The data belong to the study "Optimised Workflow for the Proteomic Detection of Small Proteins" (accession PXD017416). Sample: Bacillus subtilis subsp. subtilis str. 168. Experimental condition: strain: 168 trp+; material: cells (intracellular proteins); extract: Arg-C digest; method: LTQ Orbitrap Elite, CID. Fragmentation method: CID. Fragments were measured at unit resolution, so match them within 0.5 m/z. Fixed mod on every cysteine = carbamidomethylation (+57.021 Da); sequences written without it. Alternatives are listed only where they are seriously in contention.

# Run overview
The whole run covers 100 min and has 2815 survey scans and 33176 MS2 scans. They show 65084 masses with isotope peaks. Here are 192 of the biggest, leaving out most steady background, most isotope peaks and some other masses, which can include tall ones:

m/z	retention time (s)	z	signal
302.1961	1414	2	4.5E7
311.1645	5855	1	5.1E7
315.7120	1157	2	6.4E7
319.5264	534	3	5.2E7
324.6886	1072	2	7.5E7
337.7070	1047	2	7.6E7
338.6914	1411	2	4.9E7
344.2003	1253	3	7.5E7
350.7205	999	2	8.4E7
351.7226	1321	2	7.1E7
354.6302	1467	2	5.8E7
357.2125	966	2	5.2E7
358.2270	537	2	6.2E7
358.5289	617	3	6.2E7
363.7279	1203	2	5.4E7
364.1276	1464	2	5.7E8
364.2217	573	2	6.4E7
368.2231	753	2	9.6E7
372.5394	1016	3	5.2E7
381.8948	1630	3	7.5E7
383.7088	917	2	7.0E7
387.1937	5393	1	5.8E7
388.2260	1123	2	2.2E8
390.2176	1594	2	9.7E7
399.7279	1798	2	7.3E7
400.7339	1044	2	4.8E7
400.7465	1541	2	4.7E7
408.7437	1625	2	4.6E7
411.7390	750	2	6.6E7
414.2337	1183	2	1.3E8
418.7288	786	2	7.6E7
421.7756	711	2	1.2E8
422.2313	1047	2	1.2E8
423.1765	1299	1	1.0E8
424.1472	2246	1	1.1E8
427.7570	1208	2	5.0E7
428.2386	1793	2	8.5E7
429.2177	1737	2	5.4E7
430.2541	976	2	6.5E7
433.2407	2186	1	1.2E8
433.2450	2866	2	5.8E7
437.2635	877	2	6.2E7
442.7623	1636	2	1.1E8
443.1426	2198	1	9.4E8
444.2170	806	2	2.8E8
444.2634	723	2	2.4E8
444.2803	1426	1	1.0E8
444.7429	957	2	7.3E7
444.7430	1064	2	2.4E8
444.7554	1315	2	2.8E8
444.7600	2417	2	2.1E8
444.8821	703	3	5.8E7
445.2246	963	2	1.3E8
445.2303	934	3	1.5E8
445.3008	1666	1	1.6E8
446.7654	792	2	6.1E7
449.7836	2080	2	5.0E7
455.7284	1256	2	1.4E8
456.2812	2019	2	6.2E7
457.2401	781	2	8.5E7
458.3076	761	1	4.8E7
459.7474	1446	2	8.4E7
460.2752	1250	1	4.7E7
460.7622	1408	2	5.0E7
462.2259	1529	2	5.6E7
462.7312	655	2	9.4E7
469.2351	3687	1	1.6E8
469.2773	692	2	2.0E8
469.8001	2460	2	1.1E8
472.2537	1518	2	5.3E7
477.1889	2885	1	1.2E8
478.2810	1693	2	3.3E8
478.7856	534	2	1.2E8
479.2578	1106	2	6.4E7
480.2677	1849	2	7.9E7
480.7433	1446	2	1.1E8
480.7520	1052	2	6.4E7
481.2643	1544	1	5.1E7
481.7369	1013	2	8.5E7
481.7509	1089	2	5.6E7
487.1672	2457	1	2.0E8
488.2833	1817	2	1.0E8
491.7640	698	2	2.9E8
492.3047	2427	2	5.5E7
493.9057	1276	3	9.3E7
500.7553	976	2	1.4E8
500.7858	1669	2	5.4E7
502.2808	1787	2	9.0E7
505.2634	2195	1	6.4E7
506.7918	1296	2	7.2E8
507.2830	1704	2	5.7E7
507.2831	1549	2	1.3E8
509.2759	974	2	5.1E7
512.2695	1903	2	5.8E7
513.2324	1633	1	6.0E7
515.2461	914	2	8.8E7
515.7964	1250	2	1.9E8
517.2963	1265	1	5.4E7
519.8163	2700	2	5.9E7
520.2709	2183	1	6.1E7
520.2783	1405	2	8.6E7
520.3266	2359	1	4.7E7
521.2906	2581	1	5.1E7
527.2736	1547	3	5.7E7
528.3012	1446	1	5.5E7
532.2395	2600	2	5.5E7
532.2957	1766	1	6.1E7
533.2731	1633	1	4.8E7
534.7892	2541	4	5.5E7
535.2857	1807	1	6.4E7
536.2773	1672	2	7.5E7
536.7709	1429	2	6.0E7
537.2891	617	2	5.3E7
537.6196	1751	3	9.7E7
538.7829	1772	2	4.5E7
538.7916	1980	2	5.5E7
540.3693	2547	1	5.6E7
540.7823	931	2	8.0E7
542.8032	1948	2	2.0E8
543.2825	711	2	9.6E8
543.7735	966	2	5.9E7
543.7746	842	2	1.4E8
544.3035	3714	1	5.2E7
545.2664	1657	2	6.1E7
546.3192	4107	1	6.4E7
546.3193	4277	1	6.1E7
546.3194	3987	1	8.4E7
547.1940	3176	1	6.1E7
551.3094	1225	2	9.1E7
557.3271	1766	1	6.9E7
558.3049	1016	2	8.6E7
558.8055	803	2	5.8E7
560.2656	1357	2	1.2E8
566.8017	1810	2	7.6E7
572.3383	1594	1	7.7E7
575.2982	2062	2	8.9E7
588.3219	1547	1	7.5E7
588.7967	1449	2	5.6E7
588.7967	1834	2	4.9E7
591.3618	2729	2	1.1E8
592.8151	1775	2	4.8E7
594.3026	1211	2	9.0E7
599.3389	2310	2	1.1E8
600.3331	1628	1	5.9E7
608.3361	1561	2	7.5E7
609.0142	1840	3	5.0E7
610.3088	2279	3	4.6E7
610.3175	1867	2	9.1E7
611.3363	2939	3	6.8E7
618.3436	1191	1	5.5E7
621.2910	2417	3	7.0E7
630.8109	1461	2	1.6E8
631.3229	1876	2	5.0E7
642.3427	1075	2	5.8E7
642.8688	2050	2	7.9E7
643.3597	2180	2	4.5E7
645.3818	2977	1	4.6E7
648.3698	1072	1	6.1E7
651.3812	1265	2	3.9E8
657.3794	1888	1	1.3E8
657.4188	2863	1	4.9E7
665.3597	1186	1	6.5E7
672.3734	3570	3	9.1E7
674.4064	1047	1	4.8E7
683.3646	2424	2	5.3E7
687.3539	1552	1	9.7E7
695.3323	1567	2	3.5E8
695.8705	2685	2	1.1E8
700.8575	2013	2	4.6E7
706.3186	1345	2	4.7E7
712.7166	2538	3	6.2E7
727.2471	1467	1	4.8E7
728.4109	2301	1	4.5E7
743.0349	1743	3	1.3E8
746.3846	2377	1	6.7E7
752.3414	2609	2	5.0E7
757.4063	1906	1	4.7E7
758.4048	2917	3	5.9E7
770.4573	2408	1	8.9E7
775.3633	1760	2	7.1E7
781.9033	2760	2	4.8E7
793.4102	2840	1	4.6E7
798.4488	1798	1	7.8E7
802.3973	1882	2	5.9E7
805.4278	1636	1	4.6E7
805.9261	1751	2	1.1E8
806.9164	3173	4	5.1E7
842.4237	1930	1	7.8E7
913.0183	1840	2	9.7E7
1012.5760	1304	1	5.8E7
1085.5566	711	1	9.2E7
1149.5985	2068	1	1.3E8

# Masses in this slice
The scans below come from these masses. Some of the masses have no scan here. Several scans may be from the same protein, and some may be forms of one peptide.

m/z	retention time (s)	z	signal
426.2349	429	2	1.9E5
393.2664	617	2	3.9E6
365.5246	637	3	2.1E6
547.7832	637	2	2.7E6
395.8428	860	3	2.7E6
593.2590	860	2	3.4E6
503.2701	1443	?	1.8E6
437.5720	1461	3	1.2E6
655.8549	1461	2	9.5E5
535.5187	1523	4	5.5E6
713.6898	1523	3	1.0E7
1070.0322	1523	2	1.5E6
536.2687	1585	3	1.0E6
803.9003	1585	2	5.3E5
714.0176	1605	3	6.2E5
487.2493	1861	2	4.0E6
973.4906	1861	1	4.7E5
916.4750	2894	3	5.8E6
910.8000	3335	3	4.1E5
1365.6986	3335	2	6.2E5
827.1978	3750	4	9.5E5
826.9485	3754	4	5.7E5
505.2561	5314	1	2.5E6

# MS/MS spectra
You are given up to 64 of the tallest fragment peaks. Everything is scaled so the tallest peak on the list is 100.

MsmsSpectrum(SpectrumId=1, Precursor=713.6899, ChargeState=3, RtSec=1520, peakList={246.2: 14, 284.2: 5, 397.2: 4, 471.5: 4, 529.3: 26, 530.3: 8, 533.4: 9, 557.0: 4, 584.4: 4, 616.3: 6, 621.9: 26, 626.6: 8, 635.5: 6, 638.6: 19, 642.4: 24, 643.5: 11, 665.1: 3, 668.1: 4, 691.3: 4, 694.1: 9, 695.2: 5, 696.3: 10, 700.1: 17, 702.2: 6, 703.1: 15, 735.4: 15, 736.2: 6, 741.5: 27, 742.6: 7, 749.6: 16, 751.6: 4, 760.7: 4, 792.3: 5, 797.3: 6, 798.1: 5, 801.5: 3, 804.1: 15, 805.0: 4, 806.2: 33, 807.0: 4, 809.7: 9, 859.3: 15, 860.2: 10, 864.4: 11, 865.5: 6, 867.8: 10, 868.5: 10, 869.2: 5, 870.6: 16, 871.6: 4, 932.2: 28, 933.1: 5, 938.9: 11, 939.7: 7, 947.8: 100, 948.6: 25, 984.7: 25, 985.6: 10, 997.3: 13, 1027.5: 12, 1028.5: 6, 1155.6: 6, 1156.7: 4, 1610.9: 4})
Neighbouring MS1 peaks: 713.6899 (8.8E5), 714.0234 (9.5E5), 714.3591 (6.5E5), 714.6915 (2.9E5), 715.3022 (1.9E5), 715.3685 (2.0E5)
Assignments: 246.2 = y2, 529.3 = y5, 530.3 = y5 isotope, 533.4 = b4, 557.0 = y10^2+, 621.9 = y16^3+, 635.5 = b10^2+, 638.6 = y11^2+, 642.4 = y6, 643.5 = y6 isotope, 694.1 = y12-18^2+, 700.1 = b11^2+, 703.1 = y12^2+, 735.4 = b6, 736.2 = b6 isotope, 741.5 = y7, 742.6 = y7 isotope, 749.6 = b12^2+, 751.6 = y13-18^2+, 760.7 = y13^2+, 804.1 = y14^2+, 806.2 = b13^2+, 864.4 = b7, 865.5 = b7 isotope, 867.8 = y15^2+, 870.6 = y8, 871.6 = y8 isotope, 932.2 = y16^2+, 947.8 = b16^2+, 984.7 = y9, 985.6 = y9 isotope, 997.3 = b17^2+, 1027.5 = b8, 1028.5 = b8 isotope, 1155.6 = b9, 1156.7 = b9 isotope, 1610.9 = b13
Proposed peptide: FEKQSDEYKNEVLPADVK
Match probability: 99%
Also possible: none found
From: Transketolase (tkt, P45694)

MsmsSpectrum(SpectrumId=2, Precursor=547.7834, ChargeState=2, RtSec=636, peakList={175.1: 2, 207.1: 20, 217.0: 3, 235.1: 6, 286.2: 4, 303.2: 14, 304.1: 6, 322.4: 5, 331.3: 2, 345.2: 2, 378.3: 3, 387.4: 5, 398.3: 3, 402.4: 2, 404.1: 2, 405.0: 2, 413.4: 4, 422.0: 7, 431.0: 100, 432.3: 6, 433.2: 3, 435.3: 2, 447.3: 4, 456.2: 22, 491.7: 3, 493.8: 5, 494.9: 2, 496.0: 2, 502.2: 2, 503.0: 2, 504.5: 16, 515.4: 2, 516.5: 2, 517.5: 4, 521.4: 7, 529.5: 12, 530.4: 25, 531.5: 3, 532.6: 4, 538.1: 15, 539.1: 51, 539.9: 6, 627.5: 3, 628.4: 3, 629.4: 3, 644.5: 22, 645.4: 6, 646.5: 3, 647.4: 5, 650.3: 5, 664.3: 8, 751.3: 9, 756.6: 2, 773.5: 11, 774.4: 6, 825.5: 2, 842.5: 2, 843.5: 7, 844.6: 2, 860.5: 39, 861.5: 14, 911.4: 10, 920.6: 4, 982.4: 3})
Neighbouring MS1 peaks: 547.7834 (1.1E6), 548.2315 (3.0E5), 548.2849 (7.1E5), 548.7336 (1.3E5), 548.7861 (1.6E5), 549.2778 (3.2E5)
Assignments: 175.1 = y1, 207.1 = a2, 235.1 = b2, 286.2 = y2-17, 303.2 = y2, 431.0 = y7^2+, 504.5 = y8^2+, 530.4 = y4, 531.5 = y4 isotope, 539.1 = p-18^2+, 644.5 = y5, 645.4 = y5 isotope, 647.4 = b6-17, 664.3 = b6, 773.5 = y6, 842.5 = y7-18, 843.5 = y7-17, 844.6 = y7-17 isotope, 860.5 = y7, 861.5 = y7 isotope, 920.6 = b8
Proposed peptide: SFSENVKQR
Match probability: 99%
Also possible: none found
From: Transketolase (tkt, P45694)

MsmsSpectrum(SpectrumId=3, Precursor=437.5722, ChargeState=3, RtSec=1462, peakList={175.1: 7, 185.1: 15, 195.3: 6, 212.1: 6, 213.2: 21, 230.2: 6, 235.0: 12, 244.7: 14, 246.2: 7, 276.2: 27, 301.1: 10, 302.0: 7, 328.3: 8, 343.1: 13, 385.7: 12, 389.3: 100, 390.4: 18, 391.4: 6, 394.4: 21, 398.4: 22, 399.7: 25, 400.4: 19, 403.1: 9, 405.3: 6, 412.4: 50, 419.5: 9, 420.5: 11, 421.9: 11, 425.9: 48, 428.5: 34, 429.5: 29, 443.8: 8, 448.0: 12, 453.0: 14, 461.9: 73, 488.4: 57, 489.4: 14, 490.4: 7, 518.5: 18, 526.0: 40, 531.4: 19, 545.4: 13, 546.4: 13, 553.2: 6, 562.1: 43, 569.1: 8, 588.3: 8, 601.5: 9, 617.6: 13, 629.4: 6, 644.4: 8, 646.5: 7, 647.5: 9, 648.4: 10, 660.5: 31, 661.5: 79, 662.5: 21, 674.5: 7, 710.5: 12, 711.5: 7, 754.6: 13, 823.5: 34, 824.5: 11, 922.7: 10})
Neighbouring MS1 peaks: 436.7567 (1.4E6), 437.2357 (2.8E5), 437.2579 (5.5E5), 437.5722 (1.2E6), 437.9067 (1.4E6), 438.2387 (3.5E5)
Assignments: 175.1 = y1, 195.3 = y3^2+, 244.7 = y4^2+, 276.2 = y2, 389.3 = y3, 390.4 = y3 isotope, 412.4 = b8^2+, 453.0 = b9-18^2+, 461.9 = b9^2+, 488.4 = y4, 489.4 = y4 isotope, 518.5 = b10^2+, 562.1 = y10^2+, 569.1 = b11^2+, 601.5 = y5, 710.5 = b7, 823.5 = b8, 824.5 = b8 isotope, 922.7 = b9
Proposed peptide: STDHPTALVLTR
Match probability: 99%
Also possible: none found
From: Transketolase (tkt, P45694)

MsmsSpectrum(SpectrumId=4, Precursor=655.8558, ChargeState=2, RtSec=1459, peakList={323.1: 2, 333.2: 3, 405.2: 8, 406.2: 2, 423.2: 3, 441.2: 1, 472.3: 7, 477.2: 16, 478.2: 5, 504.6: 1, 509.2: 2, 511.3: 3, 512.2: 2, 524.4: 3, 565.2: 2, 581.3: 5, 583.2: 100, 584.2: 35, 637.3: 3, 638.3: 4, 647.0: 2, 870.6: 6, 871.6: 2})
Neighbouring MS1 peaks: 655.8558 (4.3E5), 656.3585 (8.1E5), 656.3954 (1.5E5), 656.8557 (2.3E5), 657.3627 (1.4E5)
Assignments: 423.2 = b4-18, 441.2 = b4, 647.0 = p-18^2+, 870.6 = y8, 871.6 = y8 isotope
Proposed peptide: STDHPTALVLTR
Match probability: 40%
Also possible: none found
From: Transketolase (tkt, P45694), if the peptide is right

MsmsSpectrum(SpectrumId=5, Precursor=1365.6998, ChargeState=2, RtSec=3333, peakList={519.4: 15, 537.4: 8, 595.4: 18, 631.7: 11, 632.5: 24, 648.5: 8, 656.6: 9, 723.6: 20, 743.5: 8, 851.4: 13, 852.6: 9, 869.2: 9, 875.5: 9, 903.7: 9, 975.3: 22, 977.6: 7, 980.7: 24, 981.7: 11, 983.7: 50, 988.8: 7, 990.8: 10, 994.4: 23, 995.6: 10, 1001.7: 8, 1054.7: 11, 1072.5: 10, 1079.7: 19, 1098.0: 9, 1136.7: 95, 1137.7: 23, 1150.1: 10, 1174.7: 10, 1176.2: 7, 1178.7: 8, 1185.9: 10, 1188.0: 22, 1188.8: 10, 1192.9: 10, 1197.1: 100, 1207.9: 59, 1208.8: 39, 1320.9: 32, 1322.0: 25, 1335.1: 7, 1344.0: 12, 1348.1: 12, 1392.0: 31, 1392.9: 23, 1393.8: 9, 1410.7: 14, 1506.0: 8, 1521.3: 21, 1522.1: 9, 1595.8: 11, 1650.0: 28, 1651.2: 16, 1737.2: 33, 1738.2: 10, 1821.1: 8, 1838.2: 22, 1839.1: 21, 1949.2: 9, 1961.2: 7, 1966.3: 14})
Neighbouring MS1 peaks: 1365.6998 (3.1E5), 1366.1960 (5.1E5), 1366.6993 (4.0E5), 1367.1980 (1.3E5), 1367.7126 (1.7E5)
Assignments: 519.4 = b5-18, 537.4 = b5, 595.4 = y5, 632.5 = b6-18, 648.5 = y6-18, 723.6 = y7, 851.4 = y8, 869.2 = y17^2+, 875.5 = b8-18, 977.6 = b9-17, 980.7 = y9, 981.7 = y9 isotope, 983.7 = y19^2+, 1079.7 = y10, 1098.0 = y21^2+, 1136.7 = y11, 1137.7 = y11 isotope, 1188.0 = y23-18^2+, 1192.9 = b11-18, 1197.1 = y23^2+, 1207.9 = y12, 1208.8 = y12 isotope, 1320.9 = y13, 1322.0 = y13 isotope, 1392.0 = y14, 1392.9 = y14 isotope, 1410.7 = b13, 1506.0 = b14-18, 1650.0 = y16, 1737.2 = y17, 1738.2 = y17 isotope, 1821.1 = y18-17, 1838.2 = y18, 1839.1 = y18 isotope, 1949.2 = y19-17, 1966.3 = y19
Proposed peptide: [-17.0265]-QNLPTIDQTSEEALAGVEKGAYVVSK
Match probability: 99%
Also possible: none found
From: Transketolase (tkt, P45694)

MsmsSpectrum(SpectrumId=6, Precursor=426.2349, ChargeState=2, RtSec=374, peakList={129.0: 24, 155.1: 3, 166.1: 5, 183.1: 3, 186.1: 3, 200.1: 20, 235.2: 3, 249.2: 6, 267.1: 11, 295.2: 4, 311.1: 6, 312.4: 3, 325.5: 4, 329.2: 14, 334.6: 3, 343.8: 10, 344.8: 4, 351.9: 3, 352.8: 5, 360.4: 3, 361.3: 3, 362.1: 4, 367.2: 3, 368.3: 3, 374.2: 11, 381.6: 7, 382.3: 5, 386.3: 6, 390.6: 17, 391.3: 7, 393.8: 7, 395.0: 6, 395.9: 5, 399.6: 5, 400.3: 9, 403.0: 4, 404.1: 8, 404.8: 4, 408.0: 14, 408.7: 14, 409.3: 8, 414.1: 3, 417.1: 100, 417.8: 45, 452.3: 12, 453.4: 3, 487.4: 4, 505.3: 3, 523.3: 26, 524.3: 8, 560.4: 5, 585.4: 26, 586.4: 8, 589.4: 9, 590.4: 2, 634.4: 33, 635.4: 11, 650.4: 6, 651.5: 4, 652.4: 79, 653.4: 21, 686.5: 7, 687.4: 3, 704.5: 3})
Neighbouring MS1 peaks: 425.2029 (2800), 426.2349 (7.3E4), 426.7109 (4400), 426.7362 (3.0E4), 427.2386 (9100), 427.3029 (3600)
Assignments: 166.1 = y1, 183.1 = b2-17, 200.1 = b2, 249.2 = y2-18, 267.1 = y2, 311.1 = b3-18, 329.2 = b3, 343.8 = b7^2+, 400.3 = b4, 417.1 = p-18^2+, 452.3 = y4, 453.4 = y4 isotope, 505.3 = y5-18, 523.3 = y5, 524.3 = y5 isotope, 585.4 = b6, 586.4 = b6 isotope, 634.4 = y6-18, 652.4 = y6, 653.4 = y6 isotope, 686.5 = b7, 687.4 = b7 isotope
Proposed peptide: AKEAGKTF
Match probability: 99%
Also possible: none found
From: FMN-dependent NADH:quinone oxidoreductase 2 (azoR2, O32224)

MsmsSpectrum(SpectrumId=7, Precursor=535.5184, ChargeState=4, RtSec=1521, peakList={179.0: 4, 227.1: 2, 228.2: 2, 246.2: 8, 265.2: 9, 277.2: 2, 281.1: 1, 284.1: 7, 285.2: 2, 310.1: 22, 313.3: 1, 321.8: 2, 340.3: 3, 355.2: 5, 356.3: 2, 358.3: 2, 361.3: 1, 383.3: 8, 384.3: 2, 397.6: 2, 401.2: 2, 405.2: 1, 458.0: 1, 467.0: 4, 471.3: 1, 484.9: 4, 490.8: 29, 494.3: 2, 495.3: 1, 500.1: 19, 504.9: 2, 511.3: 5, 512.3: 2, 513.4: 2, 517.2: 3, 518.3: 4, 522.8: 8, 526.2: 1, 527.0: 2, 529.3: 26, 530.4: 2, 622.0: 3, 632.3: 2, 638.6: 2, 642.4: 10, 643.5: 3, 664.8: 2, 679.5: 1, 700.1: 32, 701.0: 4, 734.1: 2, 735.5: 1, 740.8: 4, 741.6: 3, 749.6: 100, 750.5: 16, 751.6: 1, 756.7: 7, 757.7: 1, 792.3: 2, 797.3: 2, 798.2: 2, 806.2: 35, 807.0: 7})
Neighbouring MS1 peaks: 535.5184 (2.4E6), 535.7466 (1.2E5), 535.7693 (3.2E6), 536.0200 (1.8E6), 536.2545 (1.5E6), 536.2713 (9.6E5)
Same neutral mass as scan 1, at another charge and at about the same time. The peaks in common include scan 1's b11^2+, b12^2+, b13^2+, y2, y5, y6 and y11^2+.
Assignments: 246.2 = y2, 265.2 = y5^2+, 500.1 = b12^3+, 511.3 = y5-18, 529.3 = y5, 530.4 = y5 isotope, 638.6 = y11^2+, 642.4 = y6, 643.5 = y6 isotope, 700.1 = b11^2+, 749.6 = b12^2+, 806.2 = b13^2+
Proposed peptide: FEKQSDEYKNEVLPADVK
Match probability: 99%
Also possible: none found
From: Transketolase (tkt, P45694)

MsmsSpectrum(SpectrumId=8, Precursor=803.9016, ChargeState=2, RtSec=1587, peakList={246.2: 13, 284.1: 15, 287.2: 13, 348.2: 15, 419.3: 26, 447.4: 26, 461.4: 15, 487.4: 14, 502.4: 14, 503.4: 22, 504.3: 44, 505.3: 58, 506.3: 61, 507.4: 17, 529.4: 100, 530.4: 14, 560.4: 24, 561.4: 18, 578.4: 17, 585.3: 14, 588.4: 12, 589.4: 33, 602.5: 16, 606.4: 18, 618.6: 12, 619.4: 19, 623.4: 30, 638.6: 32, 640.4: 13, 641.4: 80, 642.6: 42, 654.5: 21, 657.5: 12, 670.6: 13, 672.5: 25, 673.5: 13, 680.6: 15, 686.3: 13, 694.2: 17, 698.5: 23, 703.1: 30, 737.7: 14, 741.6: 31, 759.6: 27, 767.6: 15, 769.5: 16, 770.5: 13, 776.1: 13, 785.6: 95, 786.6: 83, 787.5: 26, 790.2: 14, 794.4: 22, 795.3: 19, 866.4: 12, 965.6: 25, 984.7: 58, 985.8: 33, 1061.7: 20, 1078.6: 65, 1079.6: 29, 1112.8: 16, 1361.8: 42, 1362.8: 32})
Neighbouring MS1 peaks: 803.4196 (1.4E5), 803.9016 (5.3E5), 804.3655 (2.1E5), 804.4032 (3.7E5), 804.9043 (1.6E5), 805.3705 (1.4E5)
Compared with scan 7, this peptide measures about 532.26 Da lighter. Shared peaks include that scan's y2, y5, y6 and y11^2+.
Assignments: 246.2 = y2, 529.4 = y5, 530.4 = y5 isotope, 588.4 = b10^2+, 606.4 = b5-17, 623.4 = b5, 638.6 = y11^2+, 642.6 = y6, 703.1 = y12^2+, 741.6 = y7, 866.4 = b7, 965.6 = b8, 984.7 = y9, 985.8 = y9 isotope, 1061.7 = b9-17, 1078.6 = b9, 1079.6 = b9 isotope, 1112.8 = y10, 1361.8 = b12, 1362.8 = b12 isotope
Proposed peptide: SDEYKNEVLPADVK
Match probability: 99%
Also possible: none found
From: Transketolase (tkt, P45694)

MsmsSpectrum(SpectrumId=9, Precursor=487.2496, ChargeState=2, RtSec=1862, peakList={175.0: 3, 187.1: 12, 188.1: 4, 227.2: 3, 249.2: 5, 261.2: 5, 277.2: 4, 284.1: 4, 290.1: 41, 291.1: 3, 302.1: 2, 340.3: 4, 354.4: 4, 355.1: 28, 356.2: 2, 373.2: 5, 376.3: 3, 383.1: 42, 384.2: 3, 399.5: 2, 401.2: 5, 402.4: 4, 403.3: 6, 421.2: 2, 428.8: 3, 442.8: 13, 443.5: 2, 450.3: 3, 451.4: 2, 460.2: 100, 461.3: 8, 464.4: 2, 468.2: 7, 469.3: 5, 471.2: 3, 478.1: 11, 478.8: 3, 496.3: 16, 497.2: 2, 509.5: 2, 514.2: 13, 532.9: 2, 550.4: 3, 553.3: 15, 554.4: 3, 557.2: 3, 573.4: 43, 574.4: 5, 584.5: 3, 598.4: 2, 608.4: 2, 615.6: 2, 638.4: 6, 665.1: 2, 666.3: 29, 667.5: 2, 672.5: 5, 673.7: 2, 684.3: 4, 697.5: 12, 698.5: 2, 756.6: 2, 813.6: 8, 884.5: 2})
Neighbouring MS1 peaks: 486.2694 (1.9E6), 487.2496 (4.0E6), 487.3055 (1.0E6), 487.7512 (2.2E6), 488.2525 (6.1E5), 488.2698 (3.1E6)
Assignments: 187.1 = b2, 284.1 = b3-18, 290.1 = y2, 302.1 = b3, 373.2 = a4, 383.1 = b4-18, 384.2 = b4-18 isotope, 401.2 = b4, 403.3 = y3, 460.2 = y4, 461.3 = y4 isotope, 478.1 = p-18^2+, 496.3 = b5-18, 497.2 = b5-18 isotope, 514.2 = b5, 553.3 = b6-18, 554.4 = b6-18 isotope, 573.4 = y5, 574.4 = y5 isotope, 666.3 = b7-18, 667.5 = b7-18 isotope, 672.5 = y6, 684.3 = b7
Proposed peptide: EGDVLGIDR
Match probability: 99%
Also possible: none found
From: Transketolase (tkt, P45694)

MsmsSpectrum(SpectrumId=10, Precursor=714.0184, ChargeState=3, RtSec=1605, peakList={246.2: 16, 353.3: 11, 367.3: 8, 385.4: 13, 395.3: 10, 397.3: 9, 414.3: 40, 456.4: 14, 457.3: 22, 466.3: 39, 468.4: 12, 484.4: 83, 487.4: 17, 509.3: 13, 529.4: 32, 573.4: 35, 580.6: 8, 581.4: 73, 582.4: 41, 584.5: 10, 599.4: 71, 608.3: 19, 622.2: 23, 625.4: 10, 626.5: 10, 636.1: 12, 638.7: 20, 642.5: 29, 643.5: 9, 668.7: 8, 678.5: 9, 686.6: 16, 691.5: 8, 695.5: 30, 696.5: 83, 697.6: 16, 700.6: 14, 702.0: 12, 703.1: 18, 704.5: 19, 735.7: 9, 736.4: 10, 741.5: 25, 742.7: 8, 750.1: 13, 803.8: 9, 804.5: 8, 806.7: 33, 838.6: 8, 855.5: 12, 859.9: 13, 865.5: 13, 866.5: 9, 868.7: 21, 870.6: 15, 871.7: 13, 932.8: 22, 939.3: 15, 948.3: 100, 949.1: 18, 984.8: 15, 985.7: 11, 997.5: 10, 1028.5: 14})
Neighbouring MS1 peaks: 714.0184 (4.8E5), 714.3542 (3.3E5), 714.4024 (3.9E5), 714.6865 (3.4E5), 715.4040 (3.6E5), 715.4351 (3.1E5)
Against scan 1, this peptide measures about 0.99 Da heavier. Recurring here: that scan's y5, y6, y7, y8, y11^2+, y12^2+, y14^2+ and y16^3+.
Assignments: 246.2 = y2, 529.4 = y5, 622.2 = y16^3+, 625.4 = y6-17, 636.1 = b10^2+, 638.7 = y11^2+, 642.5 = y6, 643.5 = y6 isotope, 691.5 = b11-18^2+, 700.6 = b11^2+, 703.1 = y12^2+, 736.4 = b6, 741.5 = y7, 742.7 = y7 isotope, 750.1 = b12^2+, 803.8 = y14^2+, 806.7 = b13^2+, 865.5 = b7, 866.5 = b7 isotope, 868.7 = y15^2+, 870.6 = y8, 932.8 = y16^2+, 948.3 = b16^2+, 1028.5 = b8
Proposed peptide: FEKQ[+0.9840]SDEYKNEVLPADVK
Match probability: 90%
Also possible: none found
From: Transketolase (tkt, P45694)

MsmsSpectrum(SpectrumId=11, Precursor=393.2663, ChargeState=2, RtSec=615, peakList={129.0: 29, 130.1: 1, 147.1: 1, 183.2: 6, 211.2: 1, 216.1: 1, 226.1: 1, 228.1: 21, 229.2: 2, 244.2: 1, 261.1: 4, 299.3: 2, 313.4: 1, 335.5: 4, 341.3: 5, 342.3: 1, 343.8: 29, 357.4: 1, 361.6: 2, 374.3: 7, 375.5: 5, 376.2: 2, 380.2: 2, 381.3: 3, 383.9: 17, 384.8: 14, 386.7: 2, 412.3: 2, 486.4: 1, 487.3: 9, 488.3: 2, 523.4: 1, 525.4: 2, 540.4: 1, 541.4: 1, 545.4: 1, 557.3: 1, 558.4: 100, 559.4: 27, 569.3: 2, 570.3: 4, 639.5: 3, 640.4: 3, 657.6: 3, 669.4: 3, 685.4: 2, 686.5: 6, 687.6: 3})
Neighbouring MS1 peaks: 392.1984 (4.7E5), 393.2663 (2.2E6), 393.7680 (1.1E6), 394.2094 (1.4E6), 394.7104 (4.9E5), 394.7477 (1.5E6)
Assignments: 129.0 = y1-18, 228.1 = b2, 261.1 = y2, 299.3 = b3, 343.8 = y6^2+, 374.3 = y3, 412.3 = b4, 487.3 = y4, 488.3 = y4 isotope, 525.4 = b5, 558.4 = y5, 559.4 = y5 isotope, 639.5 = b6, 669.4 = y6-17, 686.5 = y6, 687.6 = y6 isotope
Proposed peptide: VKALINK
Match probability: 95%
Also possible: none found
From: Transketolase (tkt, P45694)

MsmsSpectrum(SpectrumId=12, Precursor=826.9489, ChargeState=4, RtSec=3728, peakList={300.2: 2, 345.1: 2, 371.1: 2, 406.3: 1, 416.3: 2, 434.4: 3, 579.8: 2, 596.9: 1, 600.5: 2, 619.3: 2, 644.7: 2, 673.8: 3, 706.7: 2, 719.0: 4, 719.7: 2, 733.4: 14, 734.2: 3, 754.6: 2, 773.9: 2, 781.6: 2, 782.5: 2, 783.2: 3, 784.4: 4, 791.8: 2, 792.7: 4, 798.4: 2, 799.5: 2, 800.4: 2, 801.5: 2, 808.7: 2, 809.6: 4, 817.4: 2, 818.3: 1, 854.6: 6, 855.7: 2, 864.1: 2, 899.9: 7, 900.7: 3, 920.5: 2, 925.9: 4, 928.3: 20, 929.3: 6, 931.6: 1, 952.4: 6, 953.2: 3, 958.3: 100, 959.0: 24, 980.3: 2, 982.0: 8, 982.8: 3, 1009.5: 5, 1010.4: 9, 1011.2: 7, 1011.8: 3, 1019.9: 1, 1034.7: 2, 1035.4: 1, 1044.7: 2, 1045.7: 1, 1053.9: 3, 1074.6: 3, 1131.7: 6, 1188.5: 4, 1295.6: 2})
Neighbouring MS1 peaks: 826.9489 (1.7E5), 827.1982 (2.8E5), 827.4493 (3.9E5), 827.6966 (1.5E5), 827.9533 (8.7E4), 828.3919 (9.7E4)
Assignments: 416.3 = b5-18, 434.4 = b5, 733.4 = y13^2+, 800.4 = b9-18, 928.3 = y17^2+, 958.3 = y26^3+, 1009.5 = y18^2+, 1044.7 = b11, 1045.7 = b11 isotope
Proposed peptide: FGASAPGETIINEYGFSVPNVVNRVKALINK
Match probability: 99%
Also possible: none found
From: Transketolase (tkt, P45694)

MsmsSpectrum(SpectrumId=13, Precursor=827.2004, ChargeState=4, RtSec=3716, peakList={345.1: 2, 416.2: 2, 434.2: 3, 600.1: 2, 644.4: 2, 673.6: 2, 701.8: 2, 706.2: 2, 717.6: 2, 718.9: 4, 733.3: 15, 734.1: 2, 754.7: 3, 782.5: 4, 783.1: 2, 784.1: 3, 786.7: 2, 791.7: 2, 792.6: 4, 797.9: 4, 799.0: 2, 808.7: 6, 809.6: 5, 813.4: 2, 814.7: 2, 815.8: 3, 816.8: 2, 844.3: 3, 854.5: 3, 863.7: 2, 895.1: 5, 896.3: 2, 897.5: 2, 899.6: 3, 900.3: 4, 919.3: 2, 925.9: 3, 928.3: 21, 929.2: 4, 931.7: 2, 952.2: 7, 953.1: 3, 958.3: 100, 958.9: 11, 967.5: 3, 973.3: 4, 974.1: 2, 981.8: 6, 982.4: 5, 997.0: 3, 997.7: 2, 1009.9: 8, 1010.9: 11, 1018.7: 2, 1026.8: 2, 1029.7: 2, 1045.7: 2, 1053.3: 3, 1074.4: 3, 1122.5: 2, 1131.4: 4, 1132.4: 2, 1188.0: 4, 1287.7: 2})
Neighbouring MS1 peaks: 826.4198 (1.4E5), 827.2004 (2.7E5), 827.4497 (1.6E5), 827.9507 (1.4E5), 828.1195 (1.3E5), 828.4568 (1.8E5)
Assignments: 434.2 = b5, 733.3 = y13^2+, 899.6 = y16^2+, 928.3 = y17^2+, 958.3 = y26^3+, 1009.9 = y18^2+, 1010.9 = y28^3+, 1287.7 = b13
Proposed peptide: FGASAPGETIINEYGFSVPNVVNRVKALINK picked at isotope +1
Match probability: 55%
Also possible: FGASAPGETIINEYGFSVPNVVNRVKALIN[+0.9840]K - 15%; FGASAPGETIINEYGFSVPN[+0.9840]VVNRVKALINK - 5%; FGASAPGETIINEYGFSVPNVVN[+0.9840]RVKALINK - 5%
The extra dalton could be deamidation or an isotope peak.
From: Transketolase (tkt, P45694)

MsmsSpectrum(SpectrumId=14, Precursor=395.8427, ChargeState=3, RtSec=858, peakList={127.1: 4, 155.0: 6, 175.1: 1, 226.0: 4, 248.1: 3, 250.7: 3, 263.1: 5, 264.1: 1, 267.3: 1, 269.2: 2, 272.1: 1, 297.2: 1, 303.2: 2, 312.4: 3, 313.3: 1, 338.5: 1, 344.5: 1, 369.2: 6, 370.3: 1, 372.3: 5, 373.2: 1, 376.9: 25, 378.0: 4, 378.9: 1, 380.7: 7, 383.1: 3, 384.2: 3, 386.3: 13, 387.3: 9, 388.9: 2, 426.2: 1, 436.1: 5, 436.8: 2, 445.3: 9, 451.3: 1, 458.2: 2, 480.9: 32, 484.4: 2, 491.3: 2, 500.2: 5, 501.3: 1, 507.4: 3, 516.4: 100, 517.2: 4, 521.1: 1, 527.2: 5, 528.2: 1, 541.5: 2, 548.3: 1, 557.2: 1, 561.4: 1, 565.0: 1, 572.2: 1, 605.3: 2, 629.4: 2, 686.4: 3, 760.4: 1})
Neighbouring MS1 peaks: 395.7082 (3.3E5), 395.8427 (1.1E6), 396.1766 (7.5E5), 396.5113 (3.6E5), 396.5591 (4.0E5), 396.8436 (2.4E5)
Assignments: 127.1 = a2, 155.0 = b2, 226.0 = b3, 250.7 = y4^2+, 369.2 = y3, 370.3 = y3 isotope, 376.9 = y10^3+, 380.7 = y6^2+, 445.3 = y7^2+, 480.9 = y8^2+, 500.2 = y4, 501.3 = y4 isotope, 516.4 = y9^2+, 686.4 = b7
Proposed peptide: GPAAEMEMGHR
Match probability: 99%
Also possible: none found
From: FMN-dependent NADH:quinone oxidoreductase 2 (azoR2, O32224)

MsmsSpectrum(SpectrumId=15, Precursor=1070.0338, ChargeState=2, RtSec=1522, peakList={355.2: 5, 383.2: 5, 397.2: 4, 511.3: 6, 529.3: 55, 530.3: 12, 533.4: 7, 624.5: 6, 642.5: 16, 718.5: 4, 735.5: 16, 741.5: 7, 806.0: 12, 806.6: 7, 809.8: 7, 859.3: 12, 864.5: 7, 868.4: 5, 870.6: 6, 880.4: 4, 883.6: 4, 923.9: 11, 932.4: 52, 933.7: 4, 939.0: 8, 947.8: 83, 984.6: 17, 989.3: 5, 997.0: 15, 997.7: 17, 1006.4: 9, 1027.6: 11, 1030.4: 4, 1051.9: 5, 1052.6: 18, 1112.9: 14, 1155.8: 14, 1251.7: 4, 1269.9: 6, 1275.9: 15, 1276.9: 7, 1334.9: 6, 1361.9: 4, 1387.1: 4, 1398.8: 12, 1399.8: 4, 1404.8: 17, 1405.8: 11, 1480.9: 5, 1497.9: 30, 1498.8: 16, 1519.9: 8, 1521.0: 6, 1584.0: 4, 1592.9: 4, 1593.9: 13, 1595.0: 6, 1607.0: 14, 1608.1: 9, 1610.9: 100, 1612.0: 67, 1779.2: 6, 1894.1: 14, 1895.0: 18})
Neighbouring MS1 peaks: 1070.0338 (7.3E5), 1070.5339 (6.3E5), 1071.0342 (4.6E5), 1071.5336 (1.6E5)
Same neutral mass as scan 1, at another charge and at about the same time. Recurring here: scan 1's b13^2+, b16^2+, y5, y6, y7, y8, y9 and y16^2+.
Assignments: 511.3 = y5-18, 529.3 = y5, 530.3 = y5 isotope, 533.4 = b4, 624.5 = y6-18, 642.5 = y6, 718.5 = b6-17, 735.5 = b6, 741.5 = y7, 806.0 = b13^2+, 859.3 = y15-18^2+, 864.5 = b7, 868.4 = y15^2+, 870.6 = y8, 932.4 = y16^2+, 947.8 = b16^2+, 984.6 = y9, 1027.6 = b8, 1112.9 = y10, 1155.8 = b9, 1251.7 = b10-18, 1269.9 = b10, 1275.9 = y11, 1276.9 = y11 isotope, 1387.1 = y12-18, 1398.8 = b11, 1399.8 = b11 isotope, 1404.8 = y12, 1405.8 = y12 isotope, 1480.9 = b12-17, 1497.9 = b12, 1498.8 = b12 isotope, 1519.9 = y13, 1521.0 = y13 isotope, 1592.9 = b13-18, 1593.9 = b13-17, 1595.0 = b13-17 isotope, 1607.0 = y14, 1608.1 = y14 isotope, 1610.9 = b13, 1612.0 = b13 isotope, 1779.2 = b15, 1894.1 = b16, 1895.0 = b16 isotope
Proposed peptide: FEKQSDEYKNEVLPADVK
Match probability: 99%
Also possible: none found
From: Transketolase (tkt, P45694)

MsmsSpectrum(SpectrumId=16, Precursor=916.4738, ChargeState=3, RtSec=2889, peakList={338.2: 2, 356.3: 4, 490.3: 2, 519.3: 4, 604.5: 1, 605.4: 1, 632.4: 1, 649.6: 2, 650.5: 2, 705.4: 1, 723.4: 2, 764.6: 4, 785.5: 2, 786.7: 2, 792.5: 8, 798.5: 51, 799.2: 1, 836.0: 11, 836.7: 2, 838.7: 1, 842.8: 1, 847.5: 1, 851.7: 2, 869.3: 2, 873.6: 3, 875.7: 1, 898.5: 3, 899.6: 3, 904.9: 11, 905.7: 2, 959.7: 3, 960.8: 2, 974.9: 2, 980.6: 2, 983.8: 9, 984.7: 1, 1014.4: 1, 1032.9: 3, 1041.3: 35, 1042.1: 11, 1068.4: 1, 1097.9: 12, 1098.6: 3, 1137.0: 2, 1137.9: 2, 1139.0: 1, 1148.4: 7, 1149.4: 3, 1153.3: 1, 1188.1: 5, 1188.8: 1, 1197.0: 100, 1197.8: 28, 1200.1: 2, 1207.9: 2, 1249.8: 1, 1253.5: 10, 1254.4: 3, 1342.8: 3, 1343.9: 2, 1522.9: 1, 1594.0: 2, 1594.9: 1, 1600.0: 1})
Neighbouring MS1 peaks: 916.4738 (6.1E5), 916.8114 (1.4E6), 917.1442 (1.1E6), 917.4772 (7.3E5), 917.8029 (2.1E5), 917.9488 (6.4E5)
Compared with scan 5, the neutral mass is about 17.01 Da heavier. Recurring here: that scan's y7, y9, y19^2+, y21^2+ and y23^2+.
Assignments: 338.2 = b3-18, 356.3 = b3, 723.4 = y7, 792.5 = y23-17^3+ or y23-18^3+, 798.5 = y23^3+, 836.0 = y24^3+, 980.6 = y9, 983.8 = y19^2+, 1041.3 = y20^2+ or b20^2+, 1097.9 = y21^2+, 1098.6 = b10, 1148.4 = y22^2+, 1197.0 = y23^2+, 1253.5 = y24^2+
Proposed peptide: QNLPTIDQTSEEALAGVEKGAYVVSK
Match probability: 99%
Also possible: none found
From: Transketolase (tkt, P45694)

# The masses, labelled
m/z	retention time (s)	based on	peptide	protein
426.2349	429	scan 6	AKEAGKTF	azoR2
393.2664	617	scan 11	VKALINK	tkt
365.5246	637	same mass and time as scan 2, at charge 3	SFSENVKQR	tkt
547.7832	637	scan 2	SFSENVKQR	tkt
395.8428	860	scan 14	GPAAEMEMGHR	azoR2
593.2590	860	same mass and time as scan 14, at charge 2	GPAAEMEMGHR	azoR2
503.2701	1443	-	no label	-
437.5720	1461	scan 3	STDHPTALVLTR	tkt
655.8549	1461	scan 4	STDHPTALVLTR (only a guess)	tkt, if the peptide is right
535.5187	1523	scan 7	FEKQSDEYKNEVLPADVK	tkt
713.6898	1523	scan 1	FEKQSDEYKNEVLPADVK	tkt
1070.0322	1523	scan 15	FEKQSDEYKNEVLPADVK	tkt
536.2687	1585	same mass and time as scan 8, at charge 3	SDEYKNEVLPADVK	tkt
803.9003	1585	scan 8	SDEYKNEVLPADVK	tkt
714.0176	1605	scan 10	FEKQ[+0.9840]SDEYKNEVLPADVK	tkt
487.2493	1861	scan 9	EGDVLGIDR	tkt
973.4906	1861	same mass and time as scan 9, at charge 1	EGDVLGIDR	tkt
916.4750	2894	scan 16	QNLPTIDQTSEEALAGVEKGAYVVSK	tkt
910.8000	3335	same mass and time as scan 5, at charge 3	[-17.0265]-QNLPTIDQTSEEALAGVEKGAYVVSK	tkt
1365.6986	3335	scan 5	[-17.0265]-QNLPTIDQTSEEALAGVEKGAYVVSK	tkt
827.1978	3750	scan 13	FGASAPGETIINEYGFSVPNVVNRVKALINK picked at isotope +1 (uncertain)	tkt
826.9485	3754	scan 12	FGASAPGETIINEYGFSVPNVVNRVKALINK	tkt
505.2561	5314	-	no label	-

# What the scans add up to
- Scans 1, 2, 3, 5, 7, 8, 9, 10, 11, 12, 13, 15 and 16: 8 peptides of Transketolase (tkt, P45694). These scans cover residues 197-205, 509-546, 591-608 and 628-667 of its 667 residues. Scan 4 may belong here too.
- Scans 6 and 14: 2 peptides of FMN-dependent NADH:quinone oxidoreductase 2 (azoR2, O32224). These scans cover residues 154-164 and 204-211 of its 211 residues.